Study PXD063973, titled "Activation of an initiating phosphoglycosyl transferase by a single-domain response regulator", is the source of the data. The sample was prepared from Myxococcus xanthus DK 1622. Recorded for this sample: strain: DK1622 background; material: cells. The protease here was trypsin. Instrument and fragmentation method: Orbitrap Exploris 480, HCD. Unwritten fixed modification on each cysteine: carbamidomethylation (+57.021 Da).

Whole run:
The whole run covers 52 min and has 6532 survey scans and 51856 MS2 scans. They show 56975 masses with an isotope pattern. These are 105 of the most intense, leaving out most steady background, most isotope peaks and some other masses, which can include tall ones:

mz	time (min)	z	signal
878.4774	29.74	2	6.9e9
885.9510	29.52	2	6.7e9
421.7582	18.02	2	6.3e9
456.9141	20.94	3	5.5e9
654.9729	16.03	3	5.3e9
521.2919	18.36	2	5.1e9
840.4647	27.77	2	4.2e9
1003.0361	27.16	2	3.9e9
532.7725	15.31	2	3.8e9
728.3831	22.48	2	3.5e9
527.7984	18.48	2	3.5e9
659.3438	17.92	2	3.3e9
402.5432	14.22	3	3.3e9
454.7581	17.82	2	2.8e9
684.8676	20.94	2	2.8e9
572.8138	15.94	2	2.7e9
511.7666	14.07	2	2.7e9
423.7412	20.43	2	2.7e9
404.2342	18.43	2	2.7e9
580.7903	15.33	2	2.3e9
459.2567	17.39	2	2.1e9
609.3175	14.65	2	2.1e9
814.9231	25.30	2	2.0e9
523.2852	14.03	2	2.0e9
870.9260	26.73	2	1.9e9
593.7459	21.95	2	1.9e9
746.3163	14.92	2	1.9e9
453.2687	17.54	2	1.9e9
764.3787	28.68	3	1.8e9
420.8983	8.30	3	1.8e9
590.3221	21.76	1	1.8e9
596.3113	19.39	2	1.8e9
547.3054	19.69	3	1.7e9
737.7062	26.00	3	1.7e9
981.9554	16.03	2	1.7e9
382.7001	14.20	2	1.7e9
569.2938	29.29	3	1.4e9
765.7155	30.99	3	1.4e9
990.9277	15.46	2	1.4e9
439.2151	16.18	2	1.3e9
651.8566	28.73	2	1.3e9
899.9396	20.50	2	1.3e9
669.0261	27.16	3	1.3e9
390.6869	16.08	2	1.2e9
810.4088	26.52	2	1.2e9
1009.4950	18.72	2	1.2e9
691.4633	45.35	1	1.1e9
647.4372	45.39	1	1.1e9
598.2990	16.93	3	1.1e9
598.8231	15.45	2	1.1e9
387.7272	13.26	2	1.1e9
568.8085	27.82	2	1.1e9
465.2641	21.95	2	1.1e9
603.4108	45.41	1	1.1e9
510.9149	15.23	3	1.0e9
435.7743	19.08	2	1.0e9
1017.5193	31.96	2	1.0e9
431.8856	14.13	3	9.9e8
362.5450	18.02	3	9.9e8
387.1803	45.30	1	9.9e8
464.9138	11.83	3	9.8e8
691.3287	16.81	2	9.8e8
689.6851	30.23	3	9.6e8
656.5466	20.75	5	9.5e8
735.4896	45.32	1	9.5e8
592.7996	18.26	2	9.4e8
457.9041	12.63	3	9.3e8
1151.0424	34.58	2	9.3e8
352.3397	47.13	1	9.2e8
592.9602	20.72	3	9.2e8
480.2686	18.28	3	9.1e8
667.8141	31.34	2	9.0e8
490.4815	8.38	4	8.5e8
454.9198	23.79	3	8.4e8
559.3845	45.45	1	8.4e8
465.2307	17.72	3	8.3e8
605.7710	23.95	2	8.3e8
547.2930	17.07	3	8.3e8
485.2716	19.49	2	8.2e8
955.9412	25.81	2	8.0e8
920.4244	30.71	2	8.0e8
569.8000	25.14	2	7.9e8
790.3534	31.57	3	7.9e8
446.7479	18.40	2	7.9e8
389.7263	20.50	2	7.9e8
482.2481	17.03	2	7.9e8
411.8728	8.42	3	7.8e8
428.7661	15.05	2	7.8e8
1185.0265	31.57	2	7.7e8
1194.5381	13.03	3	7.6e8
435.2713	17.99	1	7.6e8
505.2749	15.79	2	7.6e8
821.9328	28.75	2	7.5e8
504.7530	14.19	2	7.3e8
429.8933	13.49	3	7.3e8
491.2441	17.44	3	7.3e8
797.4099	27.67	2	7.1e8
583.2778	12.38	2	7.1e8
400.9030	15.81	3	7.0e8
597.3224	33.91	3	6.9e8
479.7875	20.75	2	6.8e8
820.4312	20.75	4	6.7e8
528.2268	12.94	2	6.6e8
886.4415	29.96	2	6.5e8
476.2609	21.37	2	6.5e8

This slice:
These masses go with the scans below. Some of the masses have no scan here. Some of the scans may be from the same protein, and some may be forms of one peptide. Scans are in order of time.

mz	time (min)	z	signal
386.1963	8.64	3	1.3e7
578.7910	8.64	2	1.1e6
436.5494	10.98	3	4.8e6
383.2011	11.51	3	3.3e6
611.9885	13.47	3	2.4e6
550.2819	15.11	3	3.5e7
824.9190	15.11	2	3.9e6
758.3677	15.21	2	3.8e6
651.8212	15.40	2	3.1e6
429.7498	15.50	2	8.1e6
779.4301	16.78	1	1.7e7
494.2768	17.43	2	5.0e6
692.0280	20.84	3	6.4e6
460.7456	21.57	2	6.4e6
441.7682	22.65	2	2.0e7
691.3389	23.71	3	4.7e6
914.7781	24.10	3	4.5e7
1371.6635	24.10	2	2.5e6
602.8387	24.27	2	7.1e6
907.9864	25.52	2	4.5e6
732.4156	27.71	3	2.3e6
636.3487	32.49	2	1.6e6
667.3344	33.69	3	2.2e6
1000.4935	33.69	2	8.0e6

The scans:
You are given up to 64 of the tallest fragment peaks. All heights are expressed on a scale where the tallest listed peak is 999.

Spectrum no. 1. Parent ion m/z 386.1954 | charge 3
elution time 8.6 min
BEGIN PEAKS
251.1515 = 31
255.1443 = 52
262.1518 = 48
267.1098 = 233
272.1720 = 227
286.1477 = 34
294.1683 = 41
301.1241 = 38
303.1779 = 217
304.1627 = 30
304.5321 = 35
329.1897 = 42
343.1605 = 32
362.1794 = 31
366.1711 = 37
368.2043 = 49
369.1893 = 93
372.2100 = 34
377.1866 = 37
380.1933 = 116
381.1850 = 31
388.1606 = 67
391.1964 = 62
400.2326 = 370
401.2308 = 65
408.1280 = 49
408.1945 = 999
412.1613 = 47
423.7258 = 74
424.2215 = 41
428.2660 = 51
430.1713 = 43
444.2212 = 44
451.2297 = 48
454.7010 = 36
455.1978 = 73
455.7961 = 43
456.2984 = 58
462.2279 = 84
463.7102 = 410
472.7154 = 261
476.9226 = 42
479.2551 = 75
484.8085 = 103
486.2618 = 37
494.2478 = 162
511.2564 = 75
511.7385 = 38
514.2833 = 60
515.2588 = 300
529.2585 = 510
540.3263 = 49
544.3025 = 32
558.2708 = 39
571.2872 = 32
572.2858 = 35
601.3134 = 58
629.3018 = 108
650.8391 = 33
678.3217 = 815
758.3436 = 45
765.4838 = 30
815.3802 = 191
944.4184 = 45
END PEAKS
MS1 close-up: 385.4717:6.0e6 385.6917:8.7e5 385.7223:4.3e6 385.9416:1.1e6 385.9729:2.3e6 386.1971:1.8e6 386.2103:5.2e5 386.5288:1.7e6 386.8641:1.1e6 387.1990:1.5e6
Peptide candidates: {"VIEHYENPR": "near certain"}
From: Iron-sulfur cluster assembly scaffold protein IscU (iscU, Q1D2G5)
Annotation:
255.1443	y2-NH3
267.1098	internal EH
272.1720	y2
368.2043	y3-H2O
369.1893	y3-NH3
377.1866	b6-H2O^2
380.1933	p-H2O^3
408.1945	y6^2
412.1613	internal EHY-H2O
430.1713	internal EHY
463.7102	y7-H2O^2
472.7154	y7^2
515.2588	y4
529.2585	y8^2
678.3217	y5
815.3802	y6
944.4184	y7

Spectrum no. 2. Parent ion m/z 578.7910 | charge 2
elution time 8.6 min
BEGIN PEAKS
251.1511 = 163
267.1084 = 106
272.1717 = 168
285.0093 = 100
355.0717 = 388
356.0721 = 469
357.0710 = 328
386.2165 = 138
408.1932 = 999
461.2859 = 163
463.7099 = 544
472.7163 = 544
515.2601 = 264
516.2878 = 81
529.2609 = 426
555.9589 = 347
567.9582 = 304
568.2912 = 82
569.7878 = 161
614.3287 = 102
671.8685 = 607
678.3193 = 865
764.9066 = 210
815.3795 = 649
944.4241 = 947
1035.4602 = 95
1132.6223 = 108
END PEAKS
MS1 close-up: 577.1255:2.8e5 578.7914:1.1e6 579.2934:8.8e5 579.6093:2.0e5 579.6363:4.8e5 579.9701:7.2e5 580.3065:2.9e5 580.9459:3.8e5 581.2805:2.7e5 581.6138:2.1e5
The same neutral mass as scan 1, in a different charge state and at about the same time. Recurring here: scan 1's y2, y4, y5, y6, y6^2, y7, y7^2 and y8^2.
Peptide candidates: {"VIEHYENPR": "near certain"}
From: Iron-sulfur cluster assembly scaffold protein IscU (iscU, Q1D2G5)
Annotation:
267.1084	internal EH
272.1717	y2
386.2165	y3
408.1932	y6^2
463.7099	y7-H2O^2
472.7163	y7^2
515.2601	y4
529.2609	y8^2
569.7878	p-H2O^2
678.3193	y5
815.3795	y6
944.4241	y7

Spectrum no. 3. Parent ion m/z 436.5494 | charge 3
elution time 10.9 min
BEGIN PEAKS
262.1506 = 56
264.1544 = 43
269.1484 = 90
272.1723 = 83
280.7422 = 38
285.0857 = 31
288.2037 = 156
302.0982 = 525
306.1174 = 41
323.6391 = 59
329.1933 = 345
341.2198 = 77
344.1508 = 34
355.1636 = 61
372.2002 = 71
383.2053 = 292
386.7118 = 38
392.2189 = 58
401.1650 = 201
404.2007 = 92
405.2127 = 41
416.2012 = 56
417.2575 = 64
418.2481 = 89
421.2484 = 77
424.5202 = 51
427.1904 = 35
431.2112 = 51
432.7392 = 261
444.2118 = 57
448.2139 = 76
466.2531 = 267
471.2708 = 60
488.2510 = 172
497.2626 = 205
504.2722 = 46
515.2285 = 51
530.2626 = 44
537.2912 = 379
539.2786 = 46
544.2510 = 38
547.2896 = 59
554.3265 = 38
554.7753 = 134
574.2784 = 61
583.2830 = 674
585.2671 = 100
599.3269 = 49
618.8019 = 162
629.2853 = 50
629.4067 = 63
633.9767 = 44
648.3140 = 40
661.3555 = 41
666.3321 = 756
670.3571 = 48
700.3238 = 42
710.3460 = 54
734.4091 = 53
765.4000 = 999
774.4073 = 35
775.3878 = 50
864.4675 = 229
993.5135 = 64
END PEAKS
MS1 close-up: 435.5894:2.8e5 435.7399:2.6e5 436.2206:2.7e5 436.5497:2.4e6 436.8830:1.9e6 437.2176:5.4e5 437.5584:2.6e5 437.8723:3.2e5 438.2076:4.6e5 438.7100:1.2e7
Peptide candidates: {"AAGDEVVEAHGPR": "near certain"}
From: GDP-4-dehydro-6-deoxy-D-mannose reductase (rmd, Q1D1J5)
Annotation:
269.1484	y5^2
272.1723	y2
302.0982	internal GDE
329.1933	y3
383.2053	y7^2
401.1650	internal GDEV
432.7392	y8^2
466.2531	y4
488.2510	y9-H2O^2
497.2626	y9^2
537.2912	y5
554.7753	y10^2
574.2784	y11-H2O^2
583.2830	y11^2
618.8019	y12^2
666.3321	y6
765.4000	y7
864.4675	y8
993.5135	y9

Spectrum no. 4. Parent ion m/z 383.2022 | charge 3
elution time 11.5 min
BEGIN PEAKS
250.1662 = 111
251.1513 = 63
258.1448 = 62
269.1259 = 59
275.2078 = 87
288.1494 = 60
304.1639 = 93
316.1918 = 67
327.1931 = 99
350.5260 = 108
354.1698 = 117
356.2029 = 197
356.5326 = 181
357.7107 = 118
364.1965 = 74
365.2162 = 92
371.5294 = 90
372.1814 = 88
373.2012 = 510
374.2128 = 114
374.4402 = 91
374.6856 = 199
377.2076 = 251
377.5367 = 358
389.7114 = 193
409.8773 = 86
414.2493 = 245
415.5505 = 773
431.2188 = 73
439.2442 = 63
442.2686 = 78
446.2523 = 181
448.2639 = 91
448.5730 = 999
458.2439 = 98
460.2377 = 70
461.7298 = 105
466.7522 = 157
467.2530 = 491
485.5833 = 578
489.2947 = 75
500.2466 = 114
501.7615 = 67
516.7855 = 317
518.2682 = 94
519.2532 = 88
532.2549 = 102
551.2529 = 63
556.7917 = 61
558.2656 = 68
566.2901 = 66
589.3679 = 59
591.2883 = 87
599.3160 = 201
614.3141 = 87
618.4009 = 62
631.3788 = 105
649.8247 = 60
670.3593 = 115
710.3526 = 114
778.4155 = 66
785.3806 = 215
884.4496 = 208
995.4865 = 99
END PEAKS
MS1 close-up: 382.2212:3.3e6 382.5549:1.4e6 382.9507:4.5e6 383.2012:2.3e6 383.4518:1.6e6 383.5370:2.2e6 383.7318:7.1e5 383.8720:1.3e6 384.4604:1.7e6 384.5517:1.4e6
Peptide candidates: unidentified

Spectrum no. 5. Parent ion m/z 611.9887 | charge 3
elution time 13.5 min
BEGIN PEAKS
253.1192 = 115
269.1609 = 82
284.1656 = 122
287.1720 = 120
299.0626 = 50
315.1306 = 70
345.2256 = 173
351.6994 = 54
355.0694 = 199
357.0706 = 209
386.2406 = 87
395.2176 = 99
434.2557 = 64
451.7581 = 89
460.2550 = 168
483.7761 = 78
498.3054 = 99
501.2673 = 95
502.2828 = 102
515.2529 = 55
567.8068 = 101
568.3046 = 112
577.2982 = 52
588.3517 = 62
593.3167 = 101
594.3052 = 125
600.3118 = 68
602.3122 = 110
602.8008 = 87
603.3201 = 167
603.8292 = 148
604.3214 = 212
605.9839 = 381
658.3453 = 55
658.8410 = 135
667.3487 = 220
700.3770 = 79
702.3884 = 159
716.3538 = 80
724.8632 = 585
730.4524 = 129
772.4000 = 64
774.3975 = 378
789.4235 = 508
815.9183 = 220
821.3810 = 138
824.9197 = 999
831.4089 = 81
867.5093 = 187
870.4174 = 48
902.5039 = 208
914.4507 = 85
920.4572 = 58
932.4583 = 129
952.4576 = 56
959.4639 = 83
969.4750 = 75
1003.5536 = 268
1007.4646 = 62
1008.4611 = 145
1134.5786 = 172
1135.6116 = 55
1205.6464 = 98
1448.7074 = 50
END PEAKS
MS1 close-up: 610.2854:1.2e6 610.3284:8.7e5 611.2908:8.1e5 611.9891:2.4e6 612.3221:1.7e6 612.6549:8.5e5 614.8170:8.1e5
Peptide candidates: {"GKTVDQAMTISNKDVAR": "near certain"}
From: Iron-sulfur cluster assembly scaffold protein IscU (iscU, Q1D2G5)
Annotation:
269.1609	b3-H2O
287.1720	b3
315.1306	internal DQA
345.2256	y3
351.6994	y6^2
386.2406	b4
395.2176	y7^2
451.7581	y8^2
460.2550	y4
501.2673	b5
502.2828	y9^2
567.8068	y10^2
568.3046	y10^2 13C
588.3517	y5
603.3201	y11^2
605.9839	p-H2O^3
658.3453	y12-H2O^2
658.8410	y12-NH3^2
667.3487	y12^2
702.3884	y6
716.3538	y13-NH3^2
724.8632	y13^2
772.4000	y7-NH3
774.3975	y14^2
789.4235	y7
815.9183	y15-H2O^2
824.9197	y15^2
831.4089	b8
902.5039	y8
914.4507	b9-H2O
932.4583	b9
1003.5536	y9
1205.6464	y11
1448.7074	y13

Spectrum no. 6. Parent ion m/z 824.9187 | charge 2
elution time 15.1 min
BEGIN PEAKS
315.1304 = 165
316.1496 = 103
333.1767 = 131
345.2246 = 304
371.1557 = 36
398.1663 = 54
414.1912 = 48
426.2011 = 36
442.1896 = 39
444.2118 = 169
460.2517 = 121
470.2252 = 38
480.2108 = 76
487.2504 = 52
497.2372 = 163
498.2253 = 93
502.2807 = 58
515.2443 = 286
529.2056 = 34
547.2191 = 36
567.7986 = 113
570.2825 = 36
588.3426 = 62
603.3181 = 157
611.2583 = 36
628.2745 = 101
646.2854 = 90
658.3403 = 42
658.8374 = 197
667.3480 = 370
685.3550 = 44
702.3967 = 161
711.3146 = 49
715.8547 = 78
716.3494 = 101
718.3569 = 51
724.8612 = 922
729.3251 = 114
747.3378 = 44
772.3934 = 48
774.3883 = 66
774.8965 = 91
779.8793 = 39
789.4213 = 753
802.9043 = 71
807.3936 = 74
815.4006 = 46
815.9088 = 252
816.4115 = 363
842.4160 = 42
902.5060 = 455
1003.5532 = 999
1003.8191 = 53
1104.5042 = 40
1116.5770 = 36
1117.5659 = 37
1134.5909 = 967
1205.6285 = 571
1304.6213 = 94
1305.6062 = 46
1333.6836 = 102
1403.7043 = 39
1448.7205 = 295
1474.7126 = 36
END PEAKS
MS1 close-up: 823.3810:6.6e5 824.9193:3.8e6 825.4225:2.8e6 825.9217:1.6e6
Compared with scan 5, this peptide measures about 185.12 Da lighter. Shared peaks include scan 5's y9^2, y10^2, y11, y11^2, y12^2, y13, y13^2 and y14^2. Moved by the same mass: scan 5's b5 to 316.1496 (b3 here), b8 to 646.2854 (b6 here), b9 to 747.3378 (b7 here).
Peptide candidates: {"TVDQAMTISNKDVAR": "near certain"}
From: Iron-sulfur cluster assembly scaffold protein IscU (iscU, Q1D2G5)
Annotation:
315.1304	internal DQA
316.1496	b3
345.2246	y3
426.2011	b4-H2O
444.2118	b4
460.2517	y4
487.2504	a5
497.2372	b5-H2O
498.2253	b5-NH3
502.2807	y9^2
515.2443	b5
567.7986	y10^2
588.3426	y5
603.3181	y11^2
628.2745	b6-H2O
646.2854	b6
658.3403	y12-H2O^2
658.8374	y12-NH3^2
667.3480	y12^2
685.3550	y6-NH3
702.3967	y6
715.8547	y13-H2O^2
716.3494	y13-NH3^2
724.8612	y13^2
729.3251	b7-H2O
747.3378	b7
772.3934	y7-NH3
774.3883	y14^2
774.8965	y14^2 13C
789.4213	y7
815.9088	p-H2O^2
816.4115	p-NH3^2
842.4160	b8-H2O
902.5060	y8
1003.5532	y9
1116.5770	y10-H2O
1117.5659	y10-NH3
1134.5909	y10
1205.6285	y11
1304.6213	b12
1333.6836	y12
1448.7205	y13
1474.7126	b14

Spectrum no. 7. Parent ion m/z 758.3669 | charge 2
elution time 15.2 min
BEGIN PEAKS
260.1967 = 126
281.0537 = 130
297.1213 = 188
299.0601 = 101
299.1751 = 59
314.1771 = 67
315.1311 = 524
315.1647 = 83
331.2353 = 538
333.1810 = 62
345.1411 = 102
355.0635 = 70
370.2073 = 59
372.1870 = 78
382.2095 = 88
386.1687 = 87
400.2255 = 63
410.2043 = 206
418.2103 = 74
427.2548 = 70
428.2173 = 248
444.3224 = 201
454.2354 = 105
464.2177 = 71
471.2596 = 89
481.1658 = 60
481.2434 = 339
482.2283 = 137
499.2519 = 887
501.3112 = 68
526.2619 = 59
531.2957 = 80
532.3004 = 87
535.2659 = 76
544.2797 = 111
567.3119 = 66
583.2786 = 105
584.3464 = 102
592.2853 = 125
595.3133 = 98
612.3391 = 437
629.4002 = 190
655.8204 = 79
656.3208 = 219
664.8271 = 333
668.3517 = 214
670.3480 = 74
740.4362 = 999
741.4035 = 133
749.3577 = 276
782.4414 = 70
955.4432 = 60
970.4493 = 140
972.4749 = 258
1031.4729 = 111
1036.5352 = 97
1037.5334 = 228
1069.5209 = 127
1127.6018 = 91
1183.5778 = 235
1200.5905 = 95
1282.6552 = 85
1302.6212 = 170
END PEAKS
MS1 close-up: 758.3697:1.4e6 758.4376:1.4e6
Peptide candidates: {"NVGTLDKEDPNVGTG": "likely"}
From: Iron-sulfur cluster assembly scaffold protein IscU (iscU, Q1D2G5), if the peptide is right
Annotation:
315.1647	y4-H2O
333.1810	y4
372.1870	b4
526.2619	y6-H2O
535.2659	b10^2
544.2797	y6
583.2786	b6-NH3
592.2853	b11^2
749.3577	p-H2O^2
955.4432	b9-NH3
972.4749	b9
1031.4729	y10
1069.5209	b10
1183.5778	b11
1282.6552	b12
1302.6212	y13

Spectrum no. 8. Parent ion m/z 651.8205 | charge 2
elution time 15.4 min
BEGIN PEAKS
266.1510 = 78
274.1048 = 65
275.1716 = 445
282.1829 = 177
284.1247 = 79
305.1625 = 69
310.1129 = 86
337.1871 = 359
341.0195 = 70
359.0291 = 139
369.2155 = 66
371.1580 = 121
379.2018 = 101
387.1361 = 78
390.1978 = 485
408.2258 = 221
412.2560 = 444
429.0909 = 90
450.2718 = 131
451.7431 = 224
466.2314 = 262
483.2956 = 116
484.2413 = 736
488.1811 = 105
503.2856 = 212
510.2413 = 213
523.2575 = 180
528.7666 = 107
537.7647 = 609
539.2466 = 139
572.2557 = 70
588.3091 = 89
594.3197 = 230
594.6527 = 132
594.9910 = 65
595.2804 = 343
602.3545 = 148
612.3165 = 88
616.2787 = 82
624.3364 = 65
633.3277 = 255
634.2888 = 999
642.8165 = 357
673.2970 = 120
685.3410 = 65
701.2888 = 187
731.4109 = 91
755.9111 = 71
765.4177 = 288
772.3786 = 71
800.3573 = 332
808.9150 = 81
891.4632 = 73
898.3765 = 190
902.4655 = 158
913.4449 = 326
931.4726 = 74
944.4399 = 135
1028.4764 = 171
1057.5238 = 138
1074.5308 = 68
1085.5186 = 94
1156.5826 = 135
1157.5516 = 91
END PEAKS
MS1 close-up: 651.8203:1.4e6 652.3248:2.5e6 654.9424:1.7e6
Peptide candidates: no confident match

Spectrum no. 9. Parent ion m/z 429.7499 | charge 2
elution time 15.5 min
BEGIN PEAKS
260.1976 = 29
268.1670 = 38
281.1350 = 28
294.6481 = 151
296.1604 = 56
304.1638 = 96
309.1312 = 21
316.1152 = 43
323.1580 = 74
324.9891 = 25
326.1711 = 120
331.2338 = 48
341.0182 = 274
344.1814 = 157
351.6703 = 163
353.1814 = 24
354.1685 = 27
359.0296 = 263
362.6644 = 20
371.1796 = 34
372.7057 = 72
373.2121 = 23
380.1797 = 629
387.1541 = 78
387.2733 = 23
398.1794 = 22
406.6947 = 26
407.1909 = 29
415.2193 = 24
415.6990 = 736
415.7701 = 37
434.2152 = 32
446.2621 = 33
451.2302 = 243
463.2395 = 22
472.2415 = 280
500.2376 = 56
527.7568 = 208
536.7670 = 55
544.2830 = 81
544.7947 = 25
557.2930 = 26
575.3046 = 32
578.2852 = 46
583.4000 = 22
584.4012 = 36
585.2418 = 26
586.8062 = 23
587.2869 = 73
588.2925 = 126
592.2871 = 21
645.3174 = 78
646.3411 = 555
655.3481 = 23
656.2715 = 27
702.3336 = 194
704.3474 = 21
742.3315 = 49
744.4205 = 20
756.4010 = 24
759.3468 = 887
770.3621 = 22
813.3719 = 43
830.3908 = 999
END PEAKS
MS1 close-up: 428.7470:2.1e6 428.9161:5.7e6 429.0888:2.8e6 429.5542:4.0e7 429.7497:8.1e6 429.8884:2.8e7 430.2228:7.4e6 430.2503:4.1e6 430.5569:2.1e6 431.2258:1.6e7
Peptide candidates: {"VLAEDAIK": "very likely"}
From: Iron-sulfur cluster assembly scaffold protein IscU (iscU, Q1D2G5)
Annotation:
260.1976	y2
331.2338	y3
446.2621	y4
557.2930	y5-H2O
575.3046	y5
646.3411	y6

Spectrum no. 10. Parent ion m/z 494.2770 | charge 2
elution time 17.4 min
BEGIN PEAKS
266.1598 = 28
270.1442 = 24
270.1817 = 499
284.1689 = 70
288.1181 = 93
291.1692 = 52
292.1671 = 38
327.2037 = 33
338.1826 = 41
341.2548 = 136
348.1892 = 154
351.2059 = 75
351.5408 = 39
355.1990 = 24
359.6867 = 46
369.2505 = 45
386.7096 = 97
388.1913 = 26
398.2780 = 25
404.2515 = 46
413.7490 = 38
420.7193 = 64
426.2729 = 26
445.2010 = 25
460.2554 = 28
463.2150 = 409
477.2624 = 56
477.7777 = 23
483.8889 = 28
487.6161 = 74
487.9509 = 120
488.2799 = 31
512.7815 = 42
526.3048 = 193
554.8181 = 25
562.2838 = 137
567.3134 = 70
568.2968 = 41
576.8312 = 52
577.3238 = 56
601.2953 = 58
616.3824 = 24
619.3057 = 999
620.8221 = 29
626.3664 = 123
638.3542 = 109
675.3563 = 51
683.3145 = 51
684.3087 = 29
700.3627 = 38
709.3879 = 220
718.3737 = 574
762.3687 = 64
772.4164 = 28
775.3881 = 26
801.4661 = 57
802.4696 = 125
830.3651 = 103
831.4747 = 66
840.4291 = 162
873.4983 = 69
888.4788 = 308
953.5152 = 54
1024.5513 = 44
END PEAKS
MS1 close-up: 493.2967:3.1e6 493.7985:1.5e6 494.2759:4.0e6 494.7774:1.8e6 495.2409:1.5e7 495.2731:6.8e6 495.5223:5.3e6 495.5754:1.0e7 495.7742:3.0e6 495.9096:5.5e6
Peptide candidates: {"VGLVGVN(deam)GSGK": "near certain"}
From: ABC transporter, ATP-binding protein (MXAN_2407, Q1D9P6)
Annotation:
270.1817	b3
291.1692	y3
327.2037	internal GLVG
341.2548	a4
348.1892	y4
359.6867	y8^2
369.2505	b4
398.2780	a5
426.2729	b5
445.2010	y5-H2O
463.2150	y5
562.2838	y6
601.2953	y7-H2O
619.3057	y7
700.3627	y8-H2O
718.3737	y8
888.4788	y10

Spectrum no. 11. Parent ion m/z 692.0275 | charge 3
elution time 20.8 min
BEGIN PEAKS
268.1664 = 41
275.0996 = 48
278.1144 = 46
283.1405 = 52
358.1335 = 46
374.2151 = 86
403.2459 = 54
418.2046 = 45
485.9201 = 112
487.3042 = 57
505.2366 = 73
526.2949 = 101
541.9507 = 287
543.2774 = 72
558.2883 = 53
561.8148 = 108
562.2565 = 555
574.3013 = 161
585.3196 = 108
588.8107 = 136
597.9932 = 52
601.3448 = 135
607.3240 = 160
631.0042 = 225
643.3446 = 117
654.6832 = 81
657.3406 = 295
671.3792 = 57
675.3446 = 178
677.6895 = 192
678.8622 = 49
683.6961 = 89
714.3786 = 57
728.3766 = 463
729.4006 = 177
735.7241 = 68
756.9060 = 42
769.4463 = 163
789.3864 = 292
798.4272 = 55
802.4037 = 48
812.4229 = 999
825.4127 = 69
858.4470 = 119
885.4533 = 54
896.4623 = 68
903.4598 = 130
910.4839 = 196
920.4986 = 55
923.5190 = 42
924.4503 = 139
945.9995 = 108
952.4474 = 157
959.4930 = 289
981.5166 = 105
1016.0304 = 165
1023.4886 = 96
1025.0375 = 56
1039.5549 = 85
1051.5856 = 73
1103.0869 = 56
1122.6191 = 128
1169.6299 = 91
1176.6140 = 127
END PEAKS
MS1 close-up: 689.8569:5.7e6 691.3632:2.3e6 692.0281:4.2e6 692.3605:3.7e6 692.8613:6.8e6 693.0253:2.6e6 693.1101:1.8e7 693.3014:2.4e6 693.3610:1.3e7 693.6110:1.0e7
Peptide candidates: {"LLLDKGEPGQAYNIGSGEGR": "very likely"}
From: GDP-4-dehydro-6-deoxy-D-mannose reductase (rmd, Q1D1J5)
Annotation:
283.1405	internal PGQ
418.2046	y4
505.2366	y5
526.2949	b10^2
561.8148	b11^2
562.2565	y6
643.3446	b12^2
657.3406	y7-H2O
675.3446	y7
756.9060	b14^2
769.4463	b7
789.3864	y8
923.5190	b9
924.4503	y18^2
952.4474	y9
1023.4886	y10
1051.5856	b10
1122.6191	b11

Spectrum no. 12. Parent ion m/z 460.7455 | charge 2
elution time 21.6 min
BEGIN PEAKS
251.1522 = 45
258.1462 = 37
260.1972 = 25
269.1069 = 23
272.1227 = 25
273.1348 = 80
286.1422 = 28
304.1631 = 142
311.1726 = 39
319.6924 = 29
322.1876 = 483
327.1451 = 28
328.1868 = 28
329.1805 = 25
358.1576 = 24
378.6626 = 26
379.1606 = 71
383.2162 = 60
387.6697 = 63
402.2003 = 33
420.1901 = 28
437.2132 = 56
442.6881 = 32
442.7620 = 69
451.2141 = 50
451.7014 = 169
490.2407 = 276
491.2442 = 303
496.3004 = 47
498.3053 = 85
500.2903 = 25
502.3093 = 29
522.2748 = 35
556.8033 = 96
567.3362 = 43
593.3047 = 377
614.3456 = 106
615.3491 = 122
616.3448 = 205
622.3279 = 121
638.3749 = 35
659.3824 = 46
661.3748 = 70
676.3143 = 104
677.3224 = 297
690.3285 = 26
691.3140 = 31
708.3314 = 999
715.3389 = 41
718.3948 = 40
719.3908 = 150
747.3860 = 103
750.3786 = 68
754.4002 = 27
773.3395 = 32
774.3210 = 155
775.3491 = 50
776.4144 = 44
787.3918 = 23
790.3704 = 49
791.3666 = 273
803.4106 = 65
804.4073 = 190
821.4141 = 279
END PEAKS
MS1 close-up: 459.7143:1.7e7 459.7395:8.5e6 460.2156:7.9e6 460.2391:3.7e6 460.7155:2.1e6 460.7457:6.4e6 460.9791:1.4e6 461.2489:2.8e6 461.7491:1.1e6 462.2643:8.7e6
Peptide candidates: {"VLDGVDFR": "near certain"}
From: ABC transporter, ATP-binding protein (MXAN_2407, Q1D9P6)
Annotation:
272.1227	internal DGV
286.1422	internal LDG
322.1876	y2
328.1868	b3
420.1901	y3-NH3
437.2132	y3
593.3047	y5
708.3314	y6
803.4106	y7-H2O
821.4141	y7

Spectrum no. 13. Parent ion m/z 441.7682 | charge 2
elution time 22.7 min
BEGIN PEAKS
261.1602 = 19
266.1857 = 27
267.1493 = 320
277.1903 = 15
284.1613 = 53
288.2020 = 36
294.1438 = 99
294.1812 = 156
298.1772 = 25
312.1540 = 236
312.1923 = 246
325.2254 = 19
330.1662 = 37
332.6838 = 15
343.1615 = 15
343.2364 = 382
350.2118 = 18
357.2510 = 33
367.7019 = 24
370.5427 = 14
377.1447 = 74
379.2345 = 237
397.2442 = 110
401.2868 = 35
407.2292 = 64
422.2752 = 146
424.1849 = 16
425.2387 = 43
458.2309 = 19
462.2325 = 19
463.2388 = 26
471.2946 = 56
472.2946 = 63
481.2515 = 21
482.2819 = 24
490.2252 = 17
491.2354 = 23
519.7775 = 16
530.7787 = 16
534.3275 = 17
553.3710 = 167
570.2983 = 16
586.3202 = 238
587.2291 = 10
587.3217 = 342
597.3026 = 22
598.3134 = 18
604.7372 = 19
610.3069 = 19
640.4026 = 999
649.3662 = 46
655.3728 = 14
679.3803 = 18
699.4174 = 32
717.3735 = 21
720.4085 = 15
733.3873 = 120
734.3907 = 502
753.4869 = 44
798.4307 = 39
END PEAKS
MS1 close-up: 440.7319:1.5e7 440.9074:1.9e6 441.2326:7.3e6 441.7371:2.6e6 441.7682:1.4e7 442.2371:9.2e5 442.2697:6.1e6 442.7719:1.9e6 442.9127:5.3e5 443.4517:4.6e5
Peptide candidates: {"ELSLPPVK": "near certain"}
From: Iron-sulfur cluster assembly scaffold protein IscU (iscU, Q1D2G5)
Annotation:
277.1903	y5^2
294.1812	internal PPV
298.1772	internal SLP
312.1540	b3-H2O
312.1923	y6-NH3^2
325.2254	y3-H2O
330.1662	b3
343.2364	y3
422.2752	y4-H2O
425.2387	b4-H2O
553.3710	y5
640.4026	y6
753.4869	y7

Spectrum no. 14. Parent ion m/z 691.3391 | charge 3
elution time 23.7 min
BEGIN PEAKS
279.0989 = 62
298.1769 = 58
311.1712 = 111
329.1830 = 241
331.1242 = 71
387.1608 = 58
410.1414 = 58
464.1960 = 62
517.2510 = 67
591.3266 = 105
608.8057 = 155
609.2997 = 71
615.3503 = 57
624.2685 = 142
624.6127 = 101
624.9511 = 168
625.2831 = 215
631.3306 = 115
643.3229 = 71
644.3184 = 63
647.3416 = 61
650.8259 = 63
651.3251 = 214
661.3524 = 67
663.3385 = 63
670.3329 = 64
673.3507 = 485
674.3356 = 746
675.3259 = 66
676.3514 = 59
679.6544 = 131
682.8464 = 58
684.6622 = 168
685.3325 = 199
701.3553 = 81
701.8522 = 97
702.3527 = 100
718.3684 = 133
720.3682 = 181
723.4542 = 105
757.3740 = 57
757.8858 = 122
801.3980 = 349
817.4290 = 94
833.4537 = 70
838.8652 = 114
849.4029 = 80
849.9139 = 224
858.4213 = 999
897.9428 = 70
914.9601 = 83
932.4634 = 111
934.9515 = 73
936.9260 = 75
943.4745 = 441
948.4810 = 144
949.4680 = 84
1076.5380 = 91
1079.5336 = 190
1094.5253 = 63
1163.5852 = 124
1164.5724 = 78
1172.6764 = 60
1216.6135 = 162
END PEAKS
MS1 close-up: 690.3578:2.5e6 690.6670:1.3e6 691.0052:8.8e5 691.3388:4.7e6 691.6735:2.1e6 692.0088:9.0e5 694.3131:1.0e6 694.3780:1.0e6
Peptide candidates: {"GEGINSNALHFDVANEASVK": "near certain"}
From: GDP-4-dehydro-6-deoxy-D-mannose reductase (rmd, Q1D1J5)
Annotation:
387.1608	internal NSNA
608.8057	y11^2
647.3416	y6
685.3325	p-H2O^3
701.3553	y7-NH3
718.3684	y7
757.8858	y14^2
801.3980	y15^2
817.4290	y8
849.4029	y16-H2O^2
849.9139	y16-NH3^2
858.4213	y16^2
914.9601	y17^2
932.4634	y9
934.9515	y18-NH3^2
943.4745	y18^2
1079.5336	y10
1216.6135	y11

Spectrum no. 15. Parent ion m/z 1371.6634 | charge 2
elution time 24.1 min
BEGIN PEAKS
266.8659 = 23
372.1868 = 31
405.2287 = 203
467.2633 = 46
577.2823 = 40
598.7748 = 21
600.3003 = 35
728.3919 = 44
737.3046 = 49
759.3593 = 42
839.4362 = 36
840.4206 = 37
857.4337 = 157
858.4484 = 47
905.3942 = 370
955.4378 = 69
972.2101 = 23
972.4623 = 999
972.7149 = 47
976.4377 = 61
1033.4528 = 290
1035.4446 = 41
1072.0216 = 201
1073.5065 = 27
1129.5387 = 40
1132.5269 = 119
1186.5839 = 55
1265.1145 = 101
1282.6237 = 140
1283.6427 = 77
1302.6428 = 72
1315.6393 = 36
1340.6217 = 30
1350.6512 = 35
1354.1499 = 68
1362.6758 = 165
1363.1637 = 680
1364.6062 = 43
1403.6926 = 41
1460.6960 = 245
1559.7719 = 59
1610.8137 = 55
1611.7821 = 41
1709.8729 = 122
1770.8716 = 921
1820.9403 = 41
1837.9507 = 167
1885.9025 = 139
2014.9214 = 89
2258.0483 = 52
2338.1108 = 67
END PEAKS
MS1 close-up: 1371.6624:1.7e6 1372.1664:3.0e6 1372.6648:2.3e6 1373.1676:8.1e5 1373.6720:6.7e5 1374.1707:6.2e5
Peptide candidates: {"NVGTLDKEDPNVGTGLVGAPACGDVMR": "near certain"}
From: Iron-sulfur cluster assembly scaffold protein IscU (iscU, Q1D2G5)
Annotation:
372.1868	b4
405.2287	y3
467.2633	b5-H2O
577.2823	y5
600.3003	b6
728.3919	b7
737.3046	y6
839.4362	b8-H2O
840.4206	b8-NH3
857.4337	b8
905.3942	y8
955.4378	b9-NH3
972.4623	b9
976.4377	y9
1033.4528	y10
1072.0216	y21^2
1129.5387	y22^2
1132.5269	y11
1265.1145	y25^2
1282.6237	b12
1302.6428	y13
1362.6758	p-H2O^2
1363.1637	p-NH3^2
1403.6926	y14
1460.6960	y15
1559.7719	y16
1610.8137	b16
1709.8729	b17
1770.8716	y18
1837.9507	b19
1885.9025	y19
2014.9214	y20
2258.0483	y22
2338.1108	b24

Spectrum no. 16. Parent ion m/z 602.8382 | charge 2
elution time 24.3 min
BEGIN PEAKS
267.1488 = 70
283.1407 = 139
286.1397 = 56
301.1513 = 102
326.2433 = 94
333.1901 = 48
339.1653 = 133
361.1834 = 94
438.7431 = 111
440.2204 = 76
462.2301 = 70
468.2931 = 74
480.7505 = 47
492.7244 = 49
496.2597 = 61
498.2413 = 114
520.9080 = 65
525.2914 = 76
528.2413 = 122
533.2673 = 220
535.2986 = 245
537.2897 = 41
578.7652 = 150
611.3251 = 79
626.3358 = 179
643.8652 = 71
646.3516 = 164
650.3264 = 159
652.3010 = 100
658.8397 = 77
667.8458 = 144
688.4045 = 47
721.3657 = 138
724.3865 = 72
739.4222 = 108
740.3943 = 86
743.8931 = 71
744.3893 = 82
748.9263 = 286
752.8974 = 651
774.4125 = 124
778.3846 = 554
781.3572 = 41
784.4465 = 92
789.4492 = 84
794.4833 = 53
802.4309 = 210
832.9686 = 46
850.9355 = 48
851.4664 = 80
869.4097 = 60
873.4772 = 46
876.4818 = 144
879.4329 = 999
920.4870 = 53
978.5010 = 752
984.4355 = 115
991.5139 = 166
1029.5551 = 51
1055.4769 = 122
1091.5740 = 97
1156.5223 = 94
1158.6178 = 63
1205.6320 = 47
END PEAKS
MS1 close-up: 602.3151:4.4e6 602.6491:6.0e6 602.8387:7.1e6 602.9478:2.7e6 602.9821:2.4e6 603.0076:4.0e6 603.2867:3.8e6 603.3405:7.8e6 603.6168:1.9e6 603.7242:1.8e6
Peptide candidates: {"ILVTGADGFVGR": "near certain"}
From: GDP-4-dehydro-6-deoxy-D-mannose reductase (rmd, Q1D1J5)
Annotation:
326.2433	b3
361.1834	y7^2
440.2204	y9^2
480.7505	y10-H2O^2
535.2986	y5
537.2897	y11-H2O^2
650.3264	y6
721.3657	y7
778.3846	y8
879.4329	y9
978.5010	y10
Probable second peptide in the scan: NSVGLETLDHLTHNVR [z=3] - b3 301.1513, y4 525.2914, y5 626.3358, y6 739.4222, y7 876.4818, y8 991.5139, y10 1205.6320

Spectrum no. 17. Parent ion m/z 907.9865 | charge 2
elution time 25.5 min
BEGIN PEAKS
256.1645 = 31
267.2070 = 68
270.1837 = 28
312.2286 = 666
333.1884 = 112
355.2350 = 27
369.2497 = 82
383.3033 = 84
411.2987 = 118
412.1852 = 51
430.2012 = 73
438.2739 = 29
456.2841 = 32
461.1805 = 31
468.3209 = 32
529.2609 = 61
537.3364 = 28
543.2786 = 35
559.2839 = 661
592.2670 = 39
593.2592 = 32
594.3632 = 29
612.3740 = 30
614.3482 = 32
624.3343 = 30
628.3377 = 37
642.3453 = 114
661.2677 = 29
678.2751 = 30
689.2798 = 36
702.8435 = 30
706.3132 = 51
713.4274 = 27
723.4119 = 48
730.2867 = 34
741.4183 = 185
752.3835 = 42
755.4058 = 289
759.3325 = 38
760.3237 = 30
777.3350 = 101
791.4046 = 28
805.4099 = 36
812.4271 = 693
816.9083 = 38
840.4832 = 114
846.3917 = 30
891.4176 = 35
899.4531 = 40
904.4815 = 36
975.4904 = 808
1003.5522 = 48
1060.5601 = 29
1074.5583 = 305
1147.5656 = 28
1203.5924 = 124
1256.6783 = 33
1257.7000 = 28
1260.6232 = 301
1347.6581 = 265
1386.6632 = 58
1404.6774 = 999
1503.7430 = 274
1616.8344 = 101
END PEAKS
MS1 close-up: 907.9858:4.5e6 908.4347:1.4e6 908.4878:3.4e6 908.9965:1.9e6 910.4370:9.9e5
Peptide candidates: {"VVLVGSGEVYGPVPEGTR": "near certain"}
From: GDP-4-dehydro-6-deoxy-D-mannose reductase (rmd, Q1D1J5)
Annotation:
270.1837	internal LVG
312.2286	b3
333.1884	y3
369.2497	internal VLVG
383.3033	a4
411.2987	b4
468.3209	b5
537.3364	b6-H2O
559.2839	y5
594.3632	b7-H2O
612.3740	b7
702.8435	y14^2
723.4119	b8-H2O
741.4183	b8
752.3835	y15^2
755.4058	y7
812.4271	y8
840.4832	b9
975.4904	y9
1003.5522	b10
1060.5601	b11
1074.5583	y10
1203.5924	y11
1256.6783	b13
1260.6232	y12
1347.6581	y13
1386.6632	y14-H2O
1404.6774	y14
1503.7430	y15
1616.8344	y16

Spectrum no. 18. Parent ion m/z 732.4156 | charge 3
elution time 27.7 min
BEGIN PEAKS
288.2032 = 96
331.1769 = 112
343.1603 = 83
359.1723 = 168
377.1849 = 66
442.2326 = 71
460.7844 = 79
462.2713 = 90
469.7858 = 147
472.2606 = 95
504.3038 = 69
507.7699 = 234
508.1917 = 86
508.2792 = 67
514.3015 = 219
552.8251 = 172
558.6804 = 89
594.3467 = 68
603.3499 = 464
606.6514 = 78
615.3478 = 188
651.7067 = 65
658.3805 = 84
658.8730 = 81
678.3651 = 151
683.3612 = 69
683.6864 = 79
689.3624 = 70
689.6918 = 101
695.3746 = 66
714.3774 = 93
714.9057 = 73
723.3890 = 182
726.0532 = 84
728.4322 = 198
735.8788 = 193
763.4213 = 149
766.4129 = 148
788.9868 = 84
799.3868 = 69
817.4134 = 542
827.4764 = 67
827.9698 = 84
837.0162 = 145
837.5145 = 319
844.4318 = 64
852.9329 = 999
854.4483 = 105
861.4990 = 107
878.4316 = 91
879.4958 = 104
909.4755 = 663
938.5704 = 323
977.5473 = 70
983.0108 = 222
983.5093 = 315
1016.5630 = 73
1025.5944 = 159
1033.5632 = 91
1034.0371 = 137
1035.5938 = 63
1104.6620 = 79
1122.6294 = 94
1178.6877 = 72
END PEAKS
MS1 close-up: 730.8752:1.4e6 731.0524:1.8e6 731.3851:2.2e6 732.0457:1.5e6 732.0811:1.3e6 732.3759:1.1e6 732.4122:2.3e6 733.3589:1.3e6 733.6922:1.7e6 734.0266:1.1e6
Peptide candidates: {"AAVAEVKPEGIIHLAGFSSVAK selected as M+1": "very likely"}
From: GDP-4-dehydro-6-deoxy-D-mannose reductase (rmd, Q1D1J5)
Annotation:
442.2326	b5
651.7067	y19^3
658.3805	b13^2
695.3746	y7
714.9057	b14^2
763.4213	y15^2
766.4129	y8
827.4764	y16^2
861.4990	y9-H2O
879.4958	y9
1016.5630	y10
1178.6877	b12

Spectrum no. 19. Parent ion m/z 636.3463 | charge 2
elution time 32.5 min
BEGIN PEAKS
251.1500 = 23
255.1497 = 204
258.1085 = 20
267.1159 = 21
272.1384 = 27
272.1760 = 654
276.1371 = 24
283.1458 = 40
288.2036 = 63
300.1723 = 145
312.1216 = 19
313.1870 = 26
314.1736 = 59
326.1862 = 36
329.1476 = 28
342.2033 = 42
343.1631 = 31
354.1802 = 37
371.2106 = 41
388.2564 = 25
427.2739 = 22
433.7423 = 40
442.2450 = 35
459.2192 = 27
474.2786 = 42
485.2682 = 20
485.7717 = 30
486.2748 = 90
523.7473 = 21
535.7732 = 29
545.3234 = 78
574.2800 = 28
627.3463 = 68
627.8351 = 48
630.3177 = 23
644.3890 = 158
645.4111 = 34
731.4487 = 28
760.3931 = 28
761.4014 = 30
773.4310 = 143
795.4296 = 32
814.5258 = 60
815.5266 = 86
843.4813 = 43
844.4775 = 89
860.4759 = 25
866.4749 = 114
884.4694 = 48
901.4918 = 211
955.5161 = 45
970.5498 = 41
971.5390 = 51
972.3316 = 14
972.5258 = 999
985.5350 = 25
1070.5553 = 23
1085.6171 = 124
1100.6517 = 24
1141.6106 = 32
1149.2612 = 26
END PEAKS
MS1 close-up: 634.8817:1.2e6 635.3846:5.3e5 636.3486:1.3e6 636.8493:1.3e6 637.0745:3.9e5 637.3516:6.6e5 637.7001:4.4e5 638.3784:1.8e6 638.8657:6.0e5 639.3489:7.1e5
Peptide candidates: {"WIAQEVAWLR": "near certain"}
From: ABC transporter, ATP-binding protein (MXAN_2407, Q1D9P6)
Annotation:
258.1085	internal QE
272.1760	a2
288.2036	y2
300.1723	b2
313.1870	internal IAQ
329.1476	internal AQE
371.2106	b3
442.2450	y7-H2O^2
474.2786	y3
545.3234	y4
627.3463	p-H2O^2
627.8351	p-NH3^2
644.3890	y5
773.4310	y6
884.4694	y7-NH3
901.4918	y7
955.5161	y8-NH3
972.5258	y8
1085.6171	y9

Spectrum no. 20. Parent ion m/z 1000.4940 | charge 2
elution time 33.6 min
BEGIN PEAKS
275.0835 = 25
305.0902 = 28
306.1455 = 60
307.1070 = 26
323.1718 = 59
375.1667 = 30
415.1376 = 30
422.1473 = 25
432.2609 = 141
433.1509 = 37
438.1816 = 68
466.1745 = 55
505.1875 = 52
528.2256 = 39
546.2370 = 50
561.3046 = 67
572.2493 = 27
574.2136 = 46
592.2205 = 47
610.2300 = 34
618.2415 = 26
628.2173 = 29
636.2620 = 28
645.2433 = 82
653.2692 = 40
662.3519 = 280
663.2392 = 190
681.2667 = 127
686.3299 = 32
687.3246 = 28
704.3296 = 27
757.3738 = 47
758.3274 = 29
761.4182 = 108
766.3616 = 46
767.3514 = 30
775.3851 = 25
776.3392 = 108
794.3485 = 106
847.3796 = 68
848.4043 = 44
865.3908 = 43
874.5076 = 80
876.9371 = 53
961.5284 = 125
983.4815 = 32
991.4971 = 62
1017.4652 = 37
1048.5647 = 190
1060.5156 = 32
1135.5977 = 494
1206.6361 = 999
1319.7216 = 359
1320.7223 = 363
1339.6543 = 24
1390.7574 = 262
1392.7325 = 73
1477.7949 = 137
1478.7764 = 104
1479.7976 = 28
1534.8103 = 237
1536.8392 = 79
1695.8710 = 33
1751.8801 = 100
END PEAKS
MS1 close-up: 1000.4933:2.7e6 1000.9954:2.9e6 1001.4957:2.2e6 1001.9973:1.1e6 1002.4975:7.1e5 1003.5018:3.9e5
Peptide candidates: {"TFGCGSAIASSSLVTEWVK": "near certain"}
From: Iron-sulfur cluster assembly scaffold protein IscU (iscU, Q1D2G5)
Annotation:
275.0835	internal GCG
305.0902	internal CGS
306.1455	b3
422.1473	internal FGCG
432.2609	y3
438.1816	a4
466.1745	b4
505.1875	b5-H2O
561.3046	y4
592.2205	b6-H2O
610.2300	b6
653.2692	a7
662.3519	y5
681.2667	b7
761.4182	y6
776.3392	b8-H2O
794.3485	b8
847.3796	b9-H2O
865.3908	b9
874.5076	y7
961.5284	y8
991.4971	p-H2O^2
1048.5647	y9
1135.5977	y10
1206.6361	y11
1319.7216	y12
1320.7223	y12 13C
1390.7574	y13
1477.7949	y14
1534.8103	y15
1751.8801	y17

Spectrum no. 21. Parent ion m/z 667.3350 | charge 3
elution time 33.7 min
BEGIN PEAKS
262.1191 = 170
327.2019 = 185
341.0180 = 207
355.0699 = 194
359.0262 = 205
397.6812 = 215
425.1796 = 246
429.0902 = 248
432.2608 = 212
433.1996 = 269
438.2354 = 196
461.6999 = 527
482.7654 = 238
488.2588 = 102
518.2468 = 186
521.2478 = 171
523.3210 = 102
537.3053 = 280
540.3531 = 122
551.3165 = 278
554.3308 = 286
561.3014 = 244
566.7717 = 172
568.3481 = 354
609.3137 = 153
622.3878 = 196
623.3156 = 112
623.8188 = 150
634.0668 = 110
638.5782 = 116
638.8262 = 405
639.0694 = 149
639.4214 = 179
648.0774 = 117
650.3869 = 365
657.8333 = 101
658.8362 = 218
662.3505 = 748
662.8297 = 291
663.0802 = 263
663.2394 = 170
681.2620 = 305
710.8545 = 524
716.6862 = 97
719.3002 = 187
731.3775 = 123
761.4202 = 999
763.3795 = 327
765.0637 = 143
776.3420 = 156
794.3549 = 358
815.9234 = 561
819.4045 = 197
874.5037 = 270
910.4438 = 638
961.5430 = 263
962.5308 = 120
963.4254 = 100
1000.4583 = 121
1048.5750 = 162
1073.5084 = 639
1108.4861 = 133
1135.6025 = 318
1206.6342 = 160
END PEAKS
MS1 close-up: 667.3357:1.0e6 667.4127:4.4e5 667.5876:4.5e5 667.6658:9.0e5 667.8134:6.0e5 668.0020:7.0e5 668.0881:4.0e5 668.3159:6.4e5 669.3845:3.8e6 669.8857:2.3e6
Same neutral mass as scan 20, in a different charge state and at about the same time. Recurring here: scan 20's y4, y5, y6, y7, y8, y9, y10 and y11.
Peptide candidates: {"TFGCGSAIASSSLVTEWVK": "very likely"}
From: Iron-sulfur cluster assembly scaffold protein IscU (iscU, Q1D2G5)
Annotation:
432.2608	y3
561.3014	y4
662.3505	y5
681.2620	b7
761.4202	y6
776.3420	b8-H2O
794.3549	b8
874.5037	y7
961.5430	y8
1048.5750	y9
1108.4861	b12-H2O
1135.6025	y10
1206.6342	y11
Probable second peptide in the scan: NFYFLEMNTR [z=2] - b2 262.1191, b3 425.1796, y4 521.2478, y6 763.3795, y7 910.4438, y8 1073.5084

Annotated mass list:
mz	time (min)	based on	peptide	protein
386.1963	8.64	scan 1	VIEHYENPR	iscU
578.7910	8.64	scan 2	VIEHYENPR	iscU
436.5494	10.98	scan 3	AAGDEVVEAHGPR	rmd
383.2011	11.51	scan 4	not assigned	-
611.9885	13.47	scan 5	GKTVDQAMTISNKDVAR	iscU
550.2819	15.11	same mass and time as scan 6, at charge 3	TVDQAMTISNKDVAR	iscU
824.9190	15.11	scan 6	TVDQAMTISNKDVAR	iscU
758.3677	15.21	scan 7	NVGTLDKEDPNVGTG (uncertain)	iscU, if the peptide is right
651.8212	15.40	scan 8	not assigned	-
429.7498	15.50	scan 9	VLAEDAIK	iscU
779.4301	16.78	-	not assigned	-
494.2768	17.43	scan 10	VGLVGVN(deam)GSGK	ABC transporter, ATP-binding protein (Q1D9P6)
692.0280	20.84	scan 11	LLLDKGEPGQAYNIGSGEGR	rmd
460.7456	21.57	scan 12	VLDGVDFR	ABC transporter, ATP-binding protein (Q1D9P6)
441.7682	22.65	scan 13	ELSLPPVK	iscU
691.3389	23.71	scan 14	GEGINSNALHFDVANEASVK	rmd
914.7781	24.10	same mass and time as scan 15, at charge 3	NVGTLDKEDPNVGTGLVGAPACGDVMR	iscU
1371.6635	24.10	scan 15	NVGTLDKEDPNVGTGLVGAPACGDVMR	iscU
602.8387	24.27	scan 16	ILVTGADGFVGR	rmd
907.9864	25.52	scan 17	VVLVGSGEVYGPVPEGTR	rmd
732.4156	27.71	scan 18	AAVAEVKPEGIIHLAGFSSVAK selected as M+1	rmd
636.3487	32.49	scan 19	WIAQEVAWLR	ABC transporter, ATP-binding protein (Q1D9P6)
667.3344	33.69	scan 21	TFGCGSAIASSSLVTEWVK	iscU
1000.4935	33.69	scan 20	TFGCGSAIASSSLVTEWVK	iscU

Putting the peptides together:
- Scans 1, 2, 5, 6, 9, 13, 15, 20 and 21: 7 peptides of Iron-sulfur cluster assembly scaffold protein IscU (iscU, Q1D2G5). These scans cover residues 7-42, 60-103 and 108-115 of its 133 residues. Scan 7 may belong here too.
- Scans 3, 11, 14, 16, 17 and 18: 6 peptides of GDP-4-dehydro-6-deoxy-D-mannose reductase (rmd, Q1D1J5). These scans cover residues 3-14, 22-76, 108-125 and 221-240 of its 308 residues.
- Scans 10, 12 and 19: 3 peptides of ABC transporter, ATP-binding protein (MXAN_2407, Q1D9P6). These scans cover residues 32-42, 267-276 and 337-344 of its 642 residues.